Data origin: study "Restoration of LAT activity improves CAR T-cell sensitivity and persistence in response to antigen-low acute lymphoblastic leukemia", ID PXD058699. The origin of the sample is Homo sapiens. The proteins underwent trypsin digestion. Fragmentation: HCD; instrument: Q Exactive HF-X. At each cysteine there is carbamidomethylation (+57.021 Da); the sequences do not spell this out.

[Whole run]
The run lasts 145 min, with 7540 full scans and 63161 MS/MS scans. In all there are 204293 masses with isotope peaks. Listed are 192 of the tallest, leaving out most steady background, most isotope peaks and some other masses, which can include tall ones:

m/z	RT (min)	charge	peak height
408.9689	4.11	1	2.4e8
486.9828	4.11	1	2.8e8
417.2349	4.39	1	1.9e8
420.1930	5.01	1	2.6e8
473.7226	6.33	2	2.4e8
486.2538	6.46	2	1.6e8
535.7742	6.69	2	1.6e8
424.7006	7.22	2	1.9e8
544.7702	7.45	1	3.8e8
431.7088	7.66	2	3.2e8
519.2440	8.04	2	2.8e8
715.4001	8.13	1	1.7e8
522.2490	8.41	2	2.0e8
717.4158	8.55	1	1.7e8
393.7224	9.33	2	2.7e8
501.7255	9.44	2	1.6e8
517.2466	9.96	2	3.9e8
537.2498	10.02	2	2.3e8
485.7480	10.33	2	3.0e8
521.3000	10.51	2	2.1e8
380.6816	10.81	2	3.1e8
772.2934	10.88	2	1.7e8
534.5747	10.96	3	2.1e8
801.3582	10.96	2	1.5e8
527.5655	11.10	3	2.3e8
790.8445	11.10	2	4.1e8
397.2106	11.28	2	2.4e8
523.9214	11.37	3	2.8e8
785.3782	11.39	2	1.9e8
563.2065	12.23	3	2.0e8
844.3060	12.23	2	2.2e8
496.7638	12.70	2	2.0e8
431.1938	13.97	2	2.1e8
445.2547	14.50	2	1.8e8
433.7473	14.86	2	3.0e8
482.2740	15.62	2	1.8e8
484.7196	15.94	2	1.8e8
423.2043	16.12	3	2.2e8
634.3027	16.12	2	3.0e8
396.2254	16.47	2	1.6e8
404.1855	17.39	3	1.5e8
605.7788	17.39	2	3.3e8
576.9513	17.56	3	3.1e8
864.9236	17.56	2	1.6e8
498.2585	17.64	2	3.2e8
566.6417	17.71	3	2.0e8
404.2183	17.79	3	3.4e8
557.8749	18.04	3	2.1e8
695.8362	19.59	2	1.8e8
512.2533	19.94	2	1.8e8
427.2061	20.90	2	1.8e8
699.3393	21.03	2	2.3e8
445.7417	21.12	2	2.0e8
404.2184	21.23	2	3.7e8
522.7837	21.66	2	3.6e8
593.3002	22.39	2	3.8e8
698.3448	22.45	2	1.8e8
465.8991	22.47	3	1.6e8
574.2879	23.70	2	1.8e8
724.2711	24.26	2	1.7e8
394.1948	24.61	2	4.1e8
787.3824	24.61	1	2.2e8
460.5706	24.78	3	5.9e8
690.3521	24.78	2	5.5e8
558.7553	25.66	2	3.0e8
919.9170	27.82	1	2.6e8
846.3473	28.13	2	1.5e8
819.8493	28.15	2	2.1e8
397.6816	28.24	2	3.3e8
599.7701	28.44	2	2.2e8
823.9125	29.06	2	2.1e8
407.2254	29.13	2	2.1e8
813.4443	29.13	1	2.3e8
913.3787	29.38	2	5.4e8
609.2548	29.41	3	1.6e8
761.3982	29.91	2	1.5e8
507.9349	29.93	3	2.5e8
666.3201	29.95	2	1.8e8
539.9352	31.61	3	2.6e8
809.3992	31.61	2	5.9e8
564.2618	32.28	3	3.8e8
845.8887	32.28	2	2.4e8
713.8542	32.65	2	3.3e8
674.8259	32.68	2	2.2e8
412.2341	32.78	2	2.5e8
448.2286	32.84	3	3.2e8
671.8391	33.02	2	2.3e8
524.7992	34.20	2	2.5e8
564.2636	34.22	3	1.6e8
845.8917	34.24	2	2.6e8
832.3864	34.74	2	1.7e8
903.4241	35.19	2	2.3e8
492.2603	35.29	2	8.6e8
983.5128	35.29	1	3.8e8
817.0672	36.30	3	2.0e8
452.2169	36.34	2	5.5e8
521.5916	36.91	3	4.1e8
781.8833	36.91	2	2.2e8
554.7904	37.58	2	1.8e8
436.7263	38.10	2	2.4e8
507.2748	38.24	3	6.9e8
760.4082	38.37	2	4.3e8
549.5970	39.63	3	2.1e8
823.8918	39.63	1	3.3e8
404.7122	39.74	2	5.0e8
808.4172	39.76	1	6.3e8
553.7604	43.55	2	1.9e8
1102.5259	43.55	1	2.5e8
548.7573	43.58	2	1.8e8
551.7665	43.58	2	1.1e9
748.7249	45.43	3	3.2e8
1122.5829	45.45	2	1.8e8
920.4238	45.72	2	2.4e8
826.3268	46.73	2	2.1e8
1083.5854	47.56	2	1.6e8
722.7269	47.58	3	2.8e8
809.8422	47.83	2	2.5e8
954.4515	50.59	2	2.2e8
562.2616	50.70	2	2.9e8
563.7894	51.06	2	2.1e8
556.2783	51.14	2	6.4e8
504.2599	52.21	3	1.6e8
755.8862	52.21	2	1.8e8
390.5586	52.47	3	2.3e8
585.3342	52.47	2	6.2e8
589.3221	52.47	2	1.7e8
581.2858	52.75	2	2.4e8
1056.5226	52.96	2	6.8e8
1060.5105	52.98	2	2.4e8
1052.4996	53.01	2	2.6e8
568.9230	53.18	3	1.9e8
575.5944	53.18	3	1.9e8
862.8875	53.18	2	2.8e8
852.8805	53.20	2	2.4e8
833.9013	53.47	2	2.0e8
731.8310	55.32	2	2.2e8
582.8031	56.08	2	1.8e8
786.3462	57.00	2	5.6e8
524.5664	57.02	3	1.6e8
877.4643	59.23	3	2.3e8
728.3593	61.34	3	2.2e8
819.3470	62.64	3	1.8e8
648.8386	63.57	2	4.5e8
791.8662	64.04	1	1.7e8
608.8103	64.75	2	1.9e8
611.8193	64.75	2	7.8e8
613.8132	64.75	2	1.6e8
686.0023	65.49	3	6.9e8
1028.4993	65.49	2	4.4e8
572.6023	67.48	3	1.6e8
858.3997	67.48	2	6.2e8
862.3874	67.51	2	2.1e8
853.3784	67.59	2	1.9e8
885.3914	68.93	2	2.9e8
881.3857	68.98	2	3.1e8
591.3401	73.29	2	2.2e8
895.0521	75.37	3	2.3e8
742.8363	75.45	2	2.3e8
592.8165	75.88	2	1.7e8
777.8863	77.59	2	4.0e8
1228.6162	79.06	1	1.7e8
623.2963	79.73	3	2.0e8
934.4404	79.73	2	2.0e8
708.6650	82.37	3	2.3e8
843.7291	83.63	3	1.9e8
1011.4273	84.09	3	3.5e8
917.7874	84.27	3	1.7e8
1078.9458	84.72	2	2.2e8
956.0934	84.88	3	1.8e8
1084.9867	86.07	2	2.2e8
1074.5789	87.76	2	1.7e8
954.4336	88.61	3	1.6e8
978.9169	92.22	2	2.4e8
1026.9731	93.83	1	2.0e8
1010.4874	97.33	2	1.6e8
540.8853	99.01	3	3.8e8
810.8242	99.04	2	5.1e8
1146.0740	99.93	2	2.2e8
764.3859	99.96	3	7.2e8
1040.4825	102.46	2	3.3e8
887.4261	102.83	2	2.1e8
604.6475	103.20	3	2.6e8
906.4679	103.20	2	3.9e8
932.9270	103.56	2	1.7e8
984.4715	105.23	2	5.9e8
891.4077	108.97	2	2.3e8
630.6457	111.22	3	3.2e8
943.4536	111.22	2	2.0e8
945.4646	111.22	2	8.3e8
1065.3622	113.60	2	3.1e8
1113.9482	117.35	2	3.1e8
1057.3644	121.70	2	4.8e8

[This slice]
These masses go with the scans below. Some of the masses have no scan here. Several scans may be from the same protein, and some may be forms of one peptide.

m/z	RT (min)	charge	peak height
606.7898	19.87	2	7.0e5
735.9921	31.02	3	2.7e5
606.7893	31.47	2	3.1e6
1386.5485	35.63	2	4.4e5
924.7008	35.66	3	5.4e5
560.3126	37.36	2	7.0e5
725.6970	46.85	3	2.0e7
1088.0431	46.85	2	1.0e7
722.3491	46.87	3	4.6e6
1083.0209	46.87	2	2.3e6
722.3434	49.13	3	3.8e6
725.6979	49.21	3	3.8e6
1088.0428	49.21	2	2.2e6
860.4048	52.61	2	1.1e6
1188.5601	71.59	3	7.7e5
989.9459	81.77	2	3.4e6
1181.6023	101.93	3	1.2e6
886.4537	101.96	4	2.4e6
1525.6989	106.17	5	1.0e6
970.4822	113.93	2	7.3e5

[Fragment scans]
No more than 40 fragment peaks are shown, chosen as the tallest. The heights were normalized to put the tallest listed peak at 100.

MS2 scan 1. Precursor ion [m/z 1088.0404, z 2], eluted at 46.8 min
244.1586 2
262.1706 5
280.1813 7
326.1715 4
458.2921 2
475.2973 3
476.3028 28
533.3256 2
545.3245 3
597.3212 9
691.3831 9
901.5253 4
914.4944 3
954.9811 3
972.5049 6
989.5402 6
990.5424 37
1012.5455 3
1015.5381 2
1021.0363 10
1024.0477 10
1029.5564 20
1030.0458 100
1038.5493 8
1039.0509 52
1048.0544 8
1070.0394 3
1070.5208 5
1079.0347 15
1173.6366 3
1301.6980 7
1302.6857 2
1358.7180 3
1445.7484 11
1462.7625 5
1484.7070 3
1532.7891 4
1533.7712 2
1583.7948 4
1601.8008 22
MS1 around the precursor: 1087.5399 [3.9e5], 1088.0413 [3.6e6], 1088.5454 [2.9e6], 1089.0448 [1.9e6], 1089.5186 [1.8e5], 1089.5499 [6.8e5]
First choice: GSSPSIR[Label:13C(6)]PIQGSQGSSS[Phospho]PVEK[Label:2H(4)] (high)
Assignments: parent-H3PO4^2 (1039.0509); y4 (476.3028); b17-H3PO4 (1601.8008); parent-H2O^2 (1079.0347); b15 (1445.7484); b7 (691.3831); y2 (280.1813); b13 (1301.6980); y18^2 (972.5049); y2-H2O (262.1706); b16 (1532.7891); b9 (901.5253); PVE internal (326.1715); b12 (1173.6366); b14 (1358.7180); b10-NH3 (1012.5455); y5-H3PO4 (545.3245); y14 (1484.7070); y4-H2O (458.2921)

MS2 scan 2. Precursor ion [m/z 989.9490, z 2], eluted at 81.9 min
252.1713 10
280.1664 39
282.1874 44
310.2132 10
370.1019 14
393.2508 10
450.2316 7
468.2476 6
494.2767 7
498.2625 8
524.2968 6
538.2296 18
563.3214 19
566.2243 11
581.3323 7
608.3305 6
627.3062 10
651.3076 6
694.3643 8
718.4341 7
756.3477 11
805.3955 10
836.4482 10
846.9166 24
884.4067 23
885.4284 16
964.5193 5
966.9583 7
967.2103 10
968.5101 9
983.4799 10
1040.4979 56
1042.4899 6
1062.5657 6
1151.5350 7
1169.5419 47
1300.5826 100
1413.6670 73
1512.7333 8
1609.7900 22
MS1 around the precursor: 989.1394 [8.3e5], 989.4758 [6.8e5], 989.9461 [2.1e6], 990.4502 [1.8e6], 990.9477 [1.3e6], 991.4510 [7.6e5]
First choice: TST[Phospho]PVIMEGVQEETDTR[Label:13C(6)] (fairly high); T[Phospho]STPVIMEGVQEETDTR[Label:13C(6)] (very low); TS[Phospho]TPVIMEGVQEETDTR[Label:13C(6)] (very low)
Positional isomers that this scan does not fully resolve.
Assignments for the first candidate: y11 (1300.5826); y12 (1413.6670); y9 (1040.4979); y10 (1169.5419); y2 (282.1874); y15-H3PO4^2 (846.9166); y7 (884.4067); y14 (1609.7900); a5 (538.2296); b3 (370.1019); y6 (756.3477); b5 (566.2243); y14^2 (805.3955); PVI internal (310.2132); y8 (983.4799); y5 (627.3062); y4 (498.2625); y13 (1512.7333); b6-H3PO4 (581.3323); y10-H2O (1151.5350); b5-H3PO4 (468.2476)

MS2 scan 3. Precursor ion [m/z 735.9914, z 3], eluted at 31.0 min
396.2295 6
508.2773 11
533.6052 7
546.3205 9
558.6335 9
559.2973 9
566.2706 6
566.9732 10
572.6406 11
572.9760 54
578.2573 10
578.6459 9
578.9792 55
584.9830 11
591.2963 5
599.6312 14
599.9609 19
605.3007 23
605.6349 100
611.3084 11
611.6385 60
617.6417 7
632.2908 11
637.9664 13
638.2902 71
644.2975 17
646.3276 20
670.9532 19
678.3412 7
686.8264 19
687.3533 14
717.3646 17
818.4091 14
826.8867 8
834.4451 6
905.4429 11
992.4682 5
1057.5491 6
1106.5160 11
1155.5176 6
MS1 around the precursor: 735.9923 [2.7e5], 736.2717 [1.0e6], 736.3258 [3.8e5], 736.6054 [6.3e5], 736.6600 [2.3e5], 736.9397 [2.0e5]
First choice: EDK[Label:2H(4)]S[Phospho]PETGTAGGSSTASYSAGR[Label:13C(6)] (medium)
Assignments: y6 (646.3276); y7 (717.3646); y8 (818.4091); y9 (905.4429); y12 (1106.5160); y5 (559.2973); y4 (396.2295); y10 (992.4682)

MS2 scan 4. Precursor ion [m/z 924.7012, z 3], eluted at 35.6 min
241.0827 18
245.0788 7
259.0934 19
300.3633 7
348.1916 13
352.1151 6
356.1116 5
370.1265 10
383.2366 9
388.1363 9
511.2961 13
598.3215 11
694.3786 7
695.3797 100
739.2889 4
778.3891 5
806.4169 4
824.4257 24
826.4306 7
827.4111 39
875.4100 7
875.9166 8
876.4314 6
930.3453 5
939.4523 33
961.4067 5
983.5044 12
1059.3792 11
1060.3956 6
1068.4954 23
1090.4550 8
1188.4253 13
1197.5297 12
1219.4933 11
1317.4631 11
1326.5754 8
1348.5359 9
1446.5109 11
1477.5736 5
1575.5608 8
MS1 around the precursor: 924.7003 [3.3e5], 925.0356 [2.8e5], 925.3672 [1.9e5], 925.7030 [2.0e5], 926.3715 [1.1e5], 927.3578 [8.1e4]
First choice: K[Label:2H(4)]EQES[Phospho]DEEEEEEEEDEPSGATTR[Label:13C(6)] (high)
Assignments: y7 (695.3797); y9 (939.4523); y8 (824.4257); y10 (1068.4954); EE internal (259.0934); EE-H2O internal (241.0827); y5 (511.2961); b9 (1188.4253); y7^2 (348.1916); y11 (1197.5297); b10 (1317.4631); b8 (1059.3792); b11 (1446.5109); b10-H3PO4 (1219.4933); y6 (598.3215); EEE-H2O internal (370.1265); EEE internal (388.1363); b11-H3PO4 (1348.5359); y3 (383.2366); y12 (1326.5754); b9-H3PO4 (1090.4550); b12 (1575.5608); DE internal (245.0788); b7 (930.3453); b8-H3PO4 (961.4067); b12-H3PO4 (1477.5736); b12-H3PO4^2 (739.2889); y8-H2O (806.4169)

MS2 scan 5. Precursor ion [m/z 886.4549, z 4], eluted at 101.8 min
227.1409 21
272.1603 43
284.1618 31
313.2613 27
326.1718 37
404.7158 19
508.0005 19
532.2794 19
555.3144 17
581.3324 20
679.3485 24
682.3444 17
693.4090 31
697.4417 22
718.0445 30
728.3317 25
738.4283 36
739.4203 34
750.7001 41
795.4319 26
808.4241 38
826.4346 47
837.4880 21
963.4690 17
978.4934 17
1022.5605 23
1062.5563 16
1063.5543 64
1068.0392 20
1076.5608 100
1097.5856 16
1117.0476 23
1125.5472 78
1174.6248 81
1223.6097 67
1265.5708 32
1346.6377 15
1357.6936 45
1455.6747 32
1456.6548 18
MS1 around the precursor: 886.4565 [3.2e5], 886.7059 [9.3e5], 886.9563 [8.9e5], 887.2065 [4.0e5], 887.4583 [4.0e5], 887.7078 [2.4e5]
First choice: SALPVSPSISSAPVPVEIENLPQS[Phospho]PGTDQHDR[Label:13C(6)]K[Label:2H(4)] (fairly high)
Assignments: y19-H3PO4^2 (1076.5608); y21-H3PO4^2 (1174.6248); y19^2 (1125.5472); y21^2 (1223.6097); y9 (1063.5543); y12-H3PO4 (1357.6936); b3 (272.1603); y19^3 (750.7001); y6 (808.4241); PVE internal (326.1718); y12 (1455.6747); PVS internal (284.1618); y5 (693.4090); y2 (313.2613); y12^2 (728.3317); y12-H3PO4^2 (679.3485); y19-NH3^2 (1117.0476); PVSPSI internal (581.3324); y6^2 (404.7158); y9^2 (532.2794); b6 (555.3144); y17-H3PO4^2 (978.4934); PVEIEN internal (682.3444); b12 (1097.5856)

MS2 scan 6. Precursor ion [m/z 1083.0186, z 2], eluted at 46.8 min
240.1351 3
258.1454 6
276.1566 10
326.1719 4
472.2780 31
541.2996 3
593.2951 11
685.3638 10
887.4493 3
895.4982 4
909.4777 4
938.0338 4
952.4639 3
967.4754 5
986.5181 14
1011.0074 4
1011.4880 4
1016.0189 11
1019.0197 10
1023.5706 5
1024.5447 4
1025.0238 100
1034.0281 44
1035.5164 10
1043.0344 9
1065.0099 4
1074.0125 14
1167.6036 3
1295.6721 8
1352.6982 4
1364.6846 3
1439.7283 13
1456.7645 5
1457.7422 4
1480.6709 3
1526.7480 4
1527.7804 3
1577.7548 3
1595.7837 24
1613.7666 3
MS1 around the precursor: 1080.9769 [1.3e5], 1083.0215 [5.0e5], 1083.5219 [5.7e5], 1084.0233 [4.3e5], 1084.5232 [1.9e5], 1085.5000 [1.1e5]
First choice: GSSPSIRPIQGSQGSSS[Phospho]PVEK (high)
Assignments: parent-H3PO4^2 (1034.0281); y4 (472.2780); b17-H3PO4 (1595.7837); parent-H2O^2 (1074.0125); b15 (1439.7283); b7 (685.3638); y2 (276.1566); b13 (1295.6721); y2-H2O (258.1454); b10 (1023.5706); y18^2 (967.4754); b9 (895.4982); b16 (1526.7480); b14 (1352.6982); PVE internal (326.1719); b12 (1167.6036); y14 (1480.6709); y5-H3PO4 (541.2996)

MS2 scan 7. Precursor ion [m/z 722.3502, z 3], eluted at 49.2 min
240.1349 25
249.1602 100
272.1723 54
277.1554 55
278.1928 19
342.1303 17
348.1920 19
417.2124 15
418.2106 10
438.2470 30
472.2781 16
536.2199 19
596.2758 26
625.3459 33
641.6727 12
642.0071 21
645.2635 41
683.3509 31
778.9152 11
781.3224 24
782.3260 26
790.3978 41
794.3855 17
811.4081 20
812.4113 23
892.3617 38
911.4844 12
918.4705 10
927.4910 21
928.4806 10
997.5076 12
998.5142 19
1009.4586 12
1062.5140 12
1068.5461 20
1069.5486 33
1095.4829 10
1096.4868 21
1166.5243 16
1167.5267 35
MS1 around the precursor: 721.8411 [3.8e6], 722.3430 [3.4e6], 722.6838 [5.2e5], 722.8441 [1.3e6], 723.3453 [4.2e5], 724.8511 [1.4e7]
First choice: GSS[Phospho]PSIRPIQGSQGSSSPVEK (medium); GS[Phospho]SPSIRPIQGSQGSSSPVEK (very low)
Positional isomers that this scan does not fully resolve.
Assignments for the first candidate: y8 (790.3978); y18^2 (927.4910); y4 (472.2781); y11 (1062.5140); y15^2 (778.9152); y9 (918.4705)

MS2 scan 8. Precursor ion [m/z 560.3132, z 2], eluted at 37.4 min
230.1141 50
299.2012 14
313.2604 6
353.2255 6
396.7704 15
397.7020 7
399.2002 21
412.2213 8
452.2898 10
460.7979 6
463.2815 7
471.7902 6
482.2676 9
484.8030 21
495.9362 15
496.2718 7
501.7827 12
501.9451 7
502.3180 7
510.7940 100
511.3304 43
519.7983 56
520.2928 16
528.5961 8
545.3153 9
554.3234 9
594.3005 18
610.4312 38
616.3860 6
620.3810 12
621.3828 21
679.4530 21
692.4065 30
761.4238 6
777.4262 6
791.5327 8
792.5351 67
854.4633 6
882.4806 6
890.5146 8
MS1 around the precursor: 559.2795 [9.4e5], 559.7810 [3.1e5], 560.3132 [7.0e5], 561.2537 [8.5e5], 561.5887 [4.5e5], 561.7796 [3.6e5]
First choice: TQLS[Phospho]PSIK[Label:2H(4)]R[Label:13C(6)] (high)
Assignments: y7-H3PO4 (792.5351); b2 (230.1141); parent-H3PO4^2 (511.3304); y5 (610.4312); y6-H3PO4 (679.4530); y7-H3PO4^2 (396.7704); b4-H3PO4 (412.2213); y7 (890.5146); y6 (777.4262); y8-H3PO4^2 (460.7979); y2 (313.2604)

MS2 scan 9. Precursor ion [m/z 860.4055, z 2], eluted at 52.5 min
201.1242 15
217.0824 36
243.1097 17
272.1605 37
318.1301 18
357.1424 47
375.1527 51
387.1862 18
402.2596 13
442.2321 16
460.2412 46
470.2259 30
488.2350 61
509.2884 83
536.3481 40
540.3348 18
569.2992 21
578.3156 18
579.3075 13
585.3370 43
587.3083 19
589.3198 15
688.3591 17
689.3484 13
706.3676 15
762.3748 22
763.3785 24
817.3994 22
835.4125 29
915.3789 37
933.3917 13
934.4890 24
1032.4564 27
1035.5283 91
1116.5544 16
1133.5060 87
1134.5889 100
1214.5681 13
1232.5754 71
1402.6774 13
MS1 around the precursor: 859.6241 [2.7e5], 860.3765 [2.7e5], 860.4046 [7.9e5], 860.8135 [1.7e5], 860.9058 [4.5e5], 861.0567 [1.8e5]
First choice: TDTGIVTVEQS[Phospho]PSSSK[Label:2H(4)] (high)
Assignments: y11-H3PO4 (1134.5889); y10-H3PO4 (1035.5283); y10 (1133.5060); y5 (509.2884); y11 (1232.5754); b5 (488.2350); b4 (375.1527); b4-H2O (357.1424); a5 (460.2412); TGI internal (272.1605); y8-H2O (915.3789); b2 (217.0824); b5-H2O (470.2259); y8-H3PO4 (835.4125); y9 (1032.4564); y9-H3PO4 (934.4890); b6-H2O (569.2992); b6 (587.3083); y6-H3PO4 (578.3156); b3 (318.1301); DTGI internal (387.1862); b7 (688.3591); y7-H3PO4 (706.3676); VT internal (201.1242); y11-H2O (1214.5681); y8 (933.3917); y13 (1402.6774)

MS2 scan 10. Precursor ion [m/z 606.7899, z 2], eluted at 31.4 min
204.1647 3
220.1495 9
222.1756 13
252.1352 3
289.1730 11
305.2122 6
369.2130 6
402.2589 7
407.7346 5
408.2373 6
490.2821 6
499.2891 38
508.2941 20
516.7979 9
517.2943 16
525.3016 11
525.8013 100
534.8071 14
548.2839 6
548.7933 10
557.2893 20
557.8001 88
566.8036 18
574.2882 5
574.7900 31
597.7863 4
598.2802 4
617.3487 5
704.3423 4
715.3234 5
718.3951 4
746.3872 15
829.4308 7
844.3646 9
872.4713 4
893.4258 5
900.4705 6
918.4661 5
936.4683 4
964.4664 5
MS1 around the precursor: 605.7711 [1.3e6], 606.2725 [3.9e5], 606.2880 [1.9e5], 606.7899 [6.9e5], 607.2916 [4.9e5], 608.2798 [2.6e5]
First choice: R[Label:13C(6)]GS[Phospho]LSQEM[Oxidation]AK[Label:2H(4)] (fairly high); R[Label:13C(6)]GSLS[Phospho]QEM[Oxidation]AK[Label:2H(4)] (very low)
Positional isomers that this scan does not fully resolve.
Assignments for the first candidate: parent-H3PO4^2 (557.8001); parent-CH4SO^2 (574.7900); b7-H3PO4 (746.3872); y2 (222.1756); b3-H3PO4 (289.1730); b7 (844.3646); b2 (220.1495); b4-H3PO4 (402.2589); y3 (369.2130); y3-CH4SO (305.2122); b9-H3PO4 (964.4664); b6-H3PO4 (617.3487); b8-H3PO4 (893.4258); b6 (715.3234); parent-H2O^2 (597.7863); parent-NH3^2 (598.2802); y2-H2O (204.1647)

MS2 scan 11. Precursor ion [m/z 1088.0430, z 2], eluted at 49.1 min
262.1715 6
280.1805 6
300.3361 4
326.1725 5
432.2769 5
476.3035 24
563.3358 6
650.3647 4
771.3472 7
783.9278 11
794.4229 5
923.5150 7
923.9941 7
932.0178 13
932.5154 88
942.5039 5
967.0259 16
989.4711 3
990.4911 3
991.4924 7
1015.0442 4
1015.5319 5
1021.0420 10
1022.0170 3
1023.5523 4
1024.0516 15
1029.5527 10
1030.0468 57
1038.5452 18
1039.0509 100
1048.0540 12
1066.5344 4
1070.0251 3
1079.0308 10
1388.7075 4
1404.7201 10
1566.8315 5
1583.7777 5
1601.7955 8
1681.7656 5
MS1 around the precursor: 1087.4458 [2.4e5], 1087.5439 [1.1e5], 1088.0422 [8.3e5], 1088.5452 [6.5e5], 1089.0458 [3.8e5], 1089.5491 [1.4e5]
First choice: GSS[Phospho]PSIR[Label:13C(6)]PIQGSQGSSSPVEK[Label:2H(4)] (fairly high)
Assignments: parent-H3PO4^2 (1039.0509); y18^2 (932.5154); y4 (476.3035); y19-H3PO4^2 (967.0259); y15^2 (783.9278); parent-H2O^2 (1079.0308); y14 (1404.7201); b17-H3PO4 (1601.7955); y18-H2O^2 (923.5150); b7 (771.3472); y18-NH3^2 (923.9941); y10-H2O (991.4924); y5 (563.3358); y2 (280.1805); y2-H2O (262.1715); y15 (1566.8315); y8 (794.4229); PVE internal (326.1725); b17-H2O (1681.7656); y11 (1066.5344); y6 (650.3647)

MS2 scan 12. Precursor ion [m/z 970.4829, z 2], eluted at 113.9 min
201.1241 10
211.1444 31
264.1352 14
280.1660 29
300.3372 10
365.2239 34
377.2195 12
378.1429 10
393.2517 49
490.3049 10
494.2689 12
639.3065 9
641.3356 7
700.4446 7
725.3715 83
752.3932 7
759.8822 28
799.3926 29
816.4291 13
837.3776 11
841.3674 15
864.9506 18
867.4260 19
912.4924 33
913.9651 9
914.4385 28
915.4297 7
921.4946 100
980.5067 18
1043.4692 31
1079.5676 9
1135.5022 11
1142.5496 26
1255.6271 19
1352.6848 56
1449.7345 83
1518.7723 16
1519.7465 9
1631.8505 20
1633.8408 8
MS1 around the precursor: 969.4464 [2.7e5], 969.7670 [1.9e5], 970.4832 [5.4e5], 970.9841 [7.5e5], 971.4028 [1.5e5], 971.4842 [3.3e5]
First choice: LPLS[Phospho]PPLVEDSAFEPSR[Label:13C(6)] (high)
Assignments: parent-H3PO4^2 (921.4946); y13 (1449.7345); y13^2 (725.3715); y12 (1352.6848); b4-H3PO4 (393.2517); y3 (365.2239); b2 (211.1444); y9 (1043.4692); y14-H3PO4^2 (759.8822); y8 (914.4385); y10 (1142.5496); y15-H3PO4 (1631.8505); y11 (1255.6271); y16-H3PO4^2 (864.9506); y14-H3PO4 (1518.7723); y15-H3PO4^2 (816.4291); y4 (494.2689); b5-H3PO4 (490.3049); PLS[Phospho] internal (378.1429); b7-H3PO4 (700.4446); y5 (641.3356)

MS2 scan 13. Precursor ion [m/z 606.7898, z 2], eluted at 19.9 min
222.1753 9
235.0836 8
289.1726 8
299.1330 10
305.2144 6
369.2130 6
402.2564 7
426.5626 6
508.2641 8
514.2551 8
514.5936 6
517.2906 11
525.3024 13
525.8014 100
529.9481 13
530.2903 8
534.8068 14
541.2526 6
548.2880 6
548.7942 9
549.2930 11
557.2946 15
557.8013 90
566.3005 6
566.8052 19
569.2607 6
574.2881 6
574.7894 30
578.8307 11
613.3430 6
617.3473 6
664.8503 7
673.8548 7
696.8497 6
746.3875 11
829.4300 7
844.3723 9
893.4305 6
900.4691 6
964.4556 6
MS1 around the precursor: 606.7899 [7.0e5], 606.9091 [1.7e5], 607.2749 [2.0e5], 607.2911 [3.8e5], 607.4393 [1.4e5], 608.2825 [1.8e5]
The same precursor as scan 10, but 12 min earlier. Shared peaks include scan 10's b7, y2 and y3.
First choice: R[Label:13C(6)]GS[Phospho]LSQEM[Oxidation]AK[Label:2H(4)] (fairly high); R[Label:13C(6)]GSLS[Phospho]QEM[Oxidation]AK[Label:2H(4)] (very low)
Positional isomers that this scan does not fully resolve.
Assignments for the first candidate: parent-H3PO4^2 (557.8013); parent-CH4SO^2 (574.7894); b7-H3PO4 (746.3875); y2 (222.1753); b7 (844.3723); b3-H3PO4 (289.1726); b4-H3PO4 (402.2564); b5-H2O (569.2607); y3 (369.2130); y3-CH4SO (305.2144); b6-H3PO4 (617.3473); b8-H3PO4 (893.4305); b9-H3PO4 (964.4556)

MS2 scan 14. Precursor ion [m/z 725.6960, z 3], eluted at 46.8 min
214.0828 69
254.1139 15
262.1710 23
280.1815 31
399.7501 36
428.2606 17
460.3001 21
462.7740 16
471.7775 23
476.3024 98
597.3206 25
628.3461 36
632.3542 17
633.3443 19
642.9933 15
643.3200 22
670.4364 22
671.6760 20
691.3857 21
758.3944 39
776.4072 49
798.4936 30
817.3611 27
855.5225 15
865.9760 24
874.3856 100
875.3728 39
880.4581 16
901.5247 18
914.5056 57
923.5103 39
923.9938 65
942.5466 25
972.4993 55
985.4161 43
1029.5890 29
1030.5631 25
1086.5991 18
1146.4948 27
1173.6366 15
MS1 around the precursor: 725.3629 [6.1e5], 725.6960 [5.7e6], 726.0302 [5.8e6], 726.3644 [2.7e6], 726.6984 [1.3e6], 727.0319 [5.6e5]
The same neutral mass as scan 1, in a different charge state and at about the same time. The peaks in common include scan 1's b7, b9, b12, y2, y4 and y18^2.
First choice: GSSPSIR[Label:13C(6)]PIQGSQGSSS[Phospho]PVEK[Label:2H(4)] (fairly high); GSSPSIR[Label:13C(6)]PIQGSQGSS[Phospho]SPVEK[Label:2H(4)] (very low)
Positional isomers that this scan does not fully resolve.
Assignments for the first candidate: y8 (874.3856); y4 (476.3024); b3-H2O (214.0828); y18^2 (972.4993); y8-H3PO4 (776.4072); y9-NH3 (985.4161); y18-H3PO4^2 (923.5103); y2 (280.1815); b10 (1029.5890); y7 (817.3611); y11 (1146.4948); y2-H2O (262.1710); PSIR[Label:13C(6)]PI internal (670.4364); b7 (691.3857); PSIR[Label:13C(6)] internal (460.3001); b11 (1086.5991); b9 (901.5247); y6-H3PO4 (632.3542); y16^2 (880.4581); b12 (1173.6366)

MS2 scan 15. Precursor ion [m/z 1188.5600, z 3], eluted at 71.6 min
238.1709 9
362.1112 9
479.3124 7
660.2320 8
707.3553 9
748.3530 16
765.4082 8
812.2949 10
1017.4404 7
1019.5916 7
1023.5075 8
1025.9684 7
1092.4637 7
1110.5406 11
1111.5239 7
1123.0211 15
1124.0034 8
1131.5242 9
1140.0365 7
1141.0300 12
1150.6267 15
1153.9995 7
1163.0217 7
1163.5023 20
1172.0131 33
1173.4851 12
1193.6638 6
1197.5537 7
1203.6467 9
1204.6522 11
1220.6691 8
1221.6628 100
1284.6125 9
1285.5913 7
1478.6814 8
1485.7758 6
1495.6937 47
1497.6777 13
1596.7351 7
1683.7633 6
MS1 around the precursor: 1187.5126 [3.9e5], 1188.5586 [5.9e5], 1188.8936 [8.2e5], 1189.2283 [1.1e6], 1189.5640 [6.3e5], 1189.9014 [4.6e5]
First choice: K[Label:2H(4)]PYVSLAQQMAPPS[Phospho]PSNSTPNSSSGSNGNDQLSK[Label:2H(4)] (medium); K[Label:2H(4)]PYVSLAQQMAPPSPS[Phospho]NSTPNSSSGSNGNDQLSK[Label:2H(4)] (very low)
Positional isomers that this scan does not fully resolve.
Assignments for the first candidate: b11 (1221.6628); y15 (1495.6937); y23^2 (1172.0131); y23-NH3^2 (1163.5023); y15^2 (748.3530); y23-H3PO4^2 (1123.0211); b10 (1150.6267); y11 (1110.5406); b11-NH3 (1204.6522); PPS[Phospho] internal (362.1112); y13 (1284.6125); b21-H2O^2 (1131.5242); y2 (238.1709); b11-H2O (1203.6467); y15-NH3 (1478.6814); y10 (1023.5075); y7 (765.4082); b9 (1019.5916); y23-H2O^2 (1163.0217); y16 (1596.7351); y12 (1197.5537); y4 (479.3124); b19-H2O^2 (1025.9684); a11 (1193.6638); y17 (1683.7633)

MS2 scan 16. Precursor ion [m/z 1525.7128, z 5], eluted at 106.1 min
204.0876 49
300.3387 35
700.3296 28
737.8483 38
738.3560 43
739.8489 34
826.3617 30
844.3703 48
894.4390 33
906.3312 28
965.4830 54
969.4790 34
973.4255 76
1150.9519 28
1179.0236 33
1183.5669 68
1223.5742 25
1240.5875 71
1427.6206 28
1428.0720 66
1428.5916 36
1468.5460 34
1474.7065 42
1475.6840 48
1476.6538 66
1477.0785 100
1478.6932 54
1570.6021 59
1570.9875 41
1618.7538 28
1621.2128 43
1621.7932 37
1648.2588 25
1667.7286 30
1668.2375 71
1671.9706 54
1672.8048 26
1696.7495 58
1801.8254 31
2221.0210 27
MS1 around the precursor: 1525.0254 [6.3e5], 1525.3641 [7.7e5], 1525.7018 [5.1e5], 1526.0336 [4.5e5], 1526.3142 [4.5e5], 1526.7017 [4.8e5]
First choice: none found

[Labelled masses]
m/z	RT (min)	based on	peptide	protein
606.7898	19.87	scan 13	R[Label:13C(6)]GS[Phospho]LSQEM[Oxidation]AK[Label:2H(4)] (site uncertain)	BOD1L1
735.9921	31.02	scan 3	EDK[Label:2H(4)]S[Phospho]PETGTAGGSSTASYSAGR[Label:13C(6)] (uncertain)	BOD1L1, if the peptide is right
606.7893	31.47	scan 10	R[Label:13C(6)]GS[Phospho]LSQEM[Oxidation]AK[Label:2H(4)] (site uncertain)	BOD1L1
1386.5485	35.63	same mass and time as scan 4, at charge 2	K[Label:2H(4)]EQES[Phospho]DEEEEEEEEDEPSGATTR[Label:13C(6)]	BOD1L1
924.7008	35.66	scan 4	K[Label:2H(4)]EQES[Phospho]DEEEEEEEEDEPSGATTR[Label:13C(6)]	BOD1L1
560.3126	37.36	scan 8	TQLS[Phospho]PSIK[Label:2H(4)]R[Label:13C(6)]	BOD1L1
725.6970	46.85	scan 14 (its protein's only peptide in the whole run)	GSSPSIR[Label:13C(6)]PIQGSQGSSS[Phospho]PVEK[Label:2H(4)] (site uncertain)	BAP1 (rests on one peptide)
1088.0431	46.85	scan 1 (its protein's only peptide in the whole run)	GSSPSIR[Label:13C(6)]PIQGSQGSSS[Phospho]PVEK[Label:2H(4)]	BAP1 (rests on one peptide)
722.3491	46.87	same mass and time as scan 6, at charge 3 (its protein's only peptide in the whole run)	GSSPSIRPIQGSQGSSS[Phospho]PVEK	BAP1 (rests on one peptide)
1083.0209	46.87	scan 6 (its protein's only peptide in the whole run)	GSSPSIRPIQGSQGSSS[Phospho]PVEK	BAP1 (rests on one peptide)
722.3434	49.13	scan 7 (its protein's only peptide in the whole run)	GSS[Phospho]PSIRPIQGSQGSSSPVEK (site uncertain)	BAP1 (rests on one peptide)
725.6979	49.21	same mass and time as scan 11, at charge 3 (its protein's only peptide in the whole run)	GSS[Phospho]PSIR[Label:13C(6)]PIQGSQGSSSPVEK[Label:2H(4)]	BAP1 (rests on one peptide)
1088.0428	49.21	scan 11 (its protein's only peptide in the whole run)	GSS[Phospho]PSIR[Label:13C(6)]PIQGSQGSSSPVEK[Label:2H(4)]	BAP1 (rests on one peptide)
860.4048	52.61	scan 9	TDTGIVTVEQS[Phospho]PSSSK[Label:2H(4)]	BOD1L1
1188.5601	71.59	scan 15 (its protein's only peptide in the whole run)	K[Label:2H(4)]PYVSLAQQMAPPS[Phospho]PSNSTPNSSSGSNGNDQLSK[Label:2H(4)] (site uncertain)	RBMS2 (rests on one peptide)
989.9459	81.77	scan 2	TST[Phospho]PVIMEGVQEETDTR[Label:13C(6)] (site uncertain)	BOD1L1
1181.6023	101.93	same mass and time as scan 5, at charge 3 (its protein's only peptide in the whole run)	SALPVSPSISSAPVPVEIENLPQS[Phospho]PGTDQHDR[Label:13C(6)]K[Label:2H(4)]	EPB41L5 (rests on one peptide)
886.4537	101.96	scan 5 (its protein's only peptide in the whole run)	SALPVSPSISSAPVPVEIENLPQS[Phospho]PGTDQHDR[Label:13C(6)]K[Label:2H(4)]	EPB41L5 (rests on one peptide)
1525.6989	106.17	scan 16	unknown	-
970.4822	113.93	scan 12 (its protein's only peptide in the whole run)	LPLS[Phospho]PPLVEDSAFEPSR[Label:13C(6)]	MOCS2 (rests on one peptide)

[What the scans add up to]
- Scans 2, 4, 8, 9, 10 and 13: 5 peptides of Biorientation of chromosomes in cell division protein 1-like 1 (BOD1L1, Q8NFC6). These scans cover residues 658-674, 1075-1084, 2895-2910, 2982-3004 and 3016-3024 of its 3051 residues. Scan 3 may belong here too.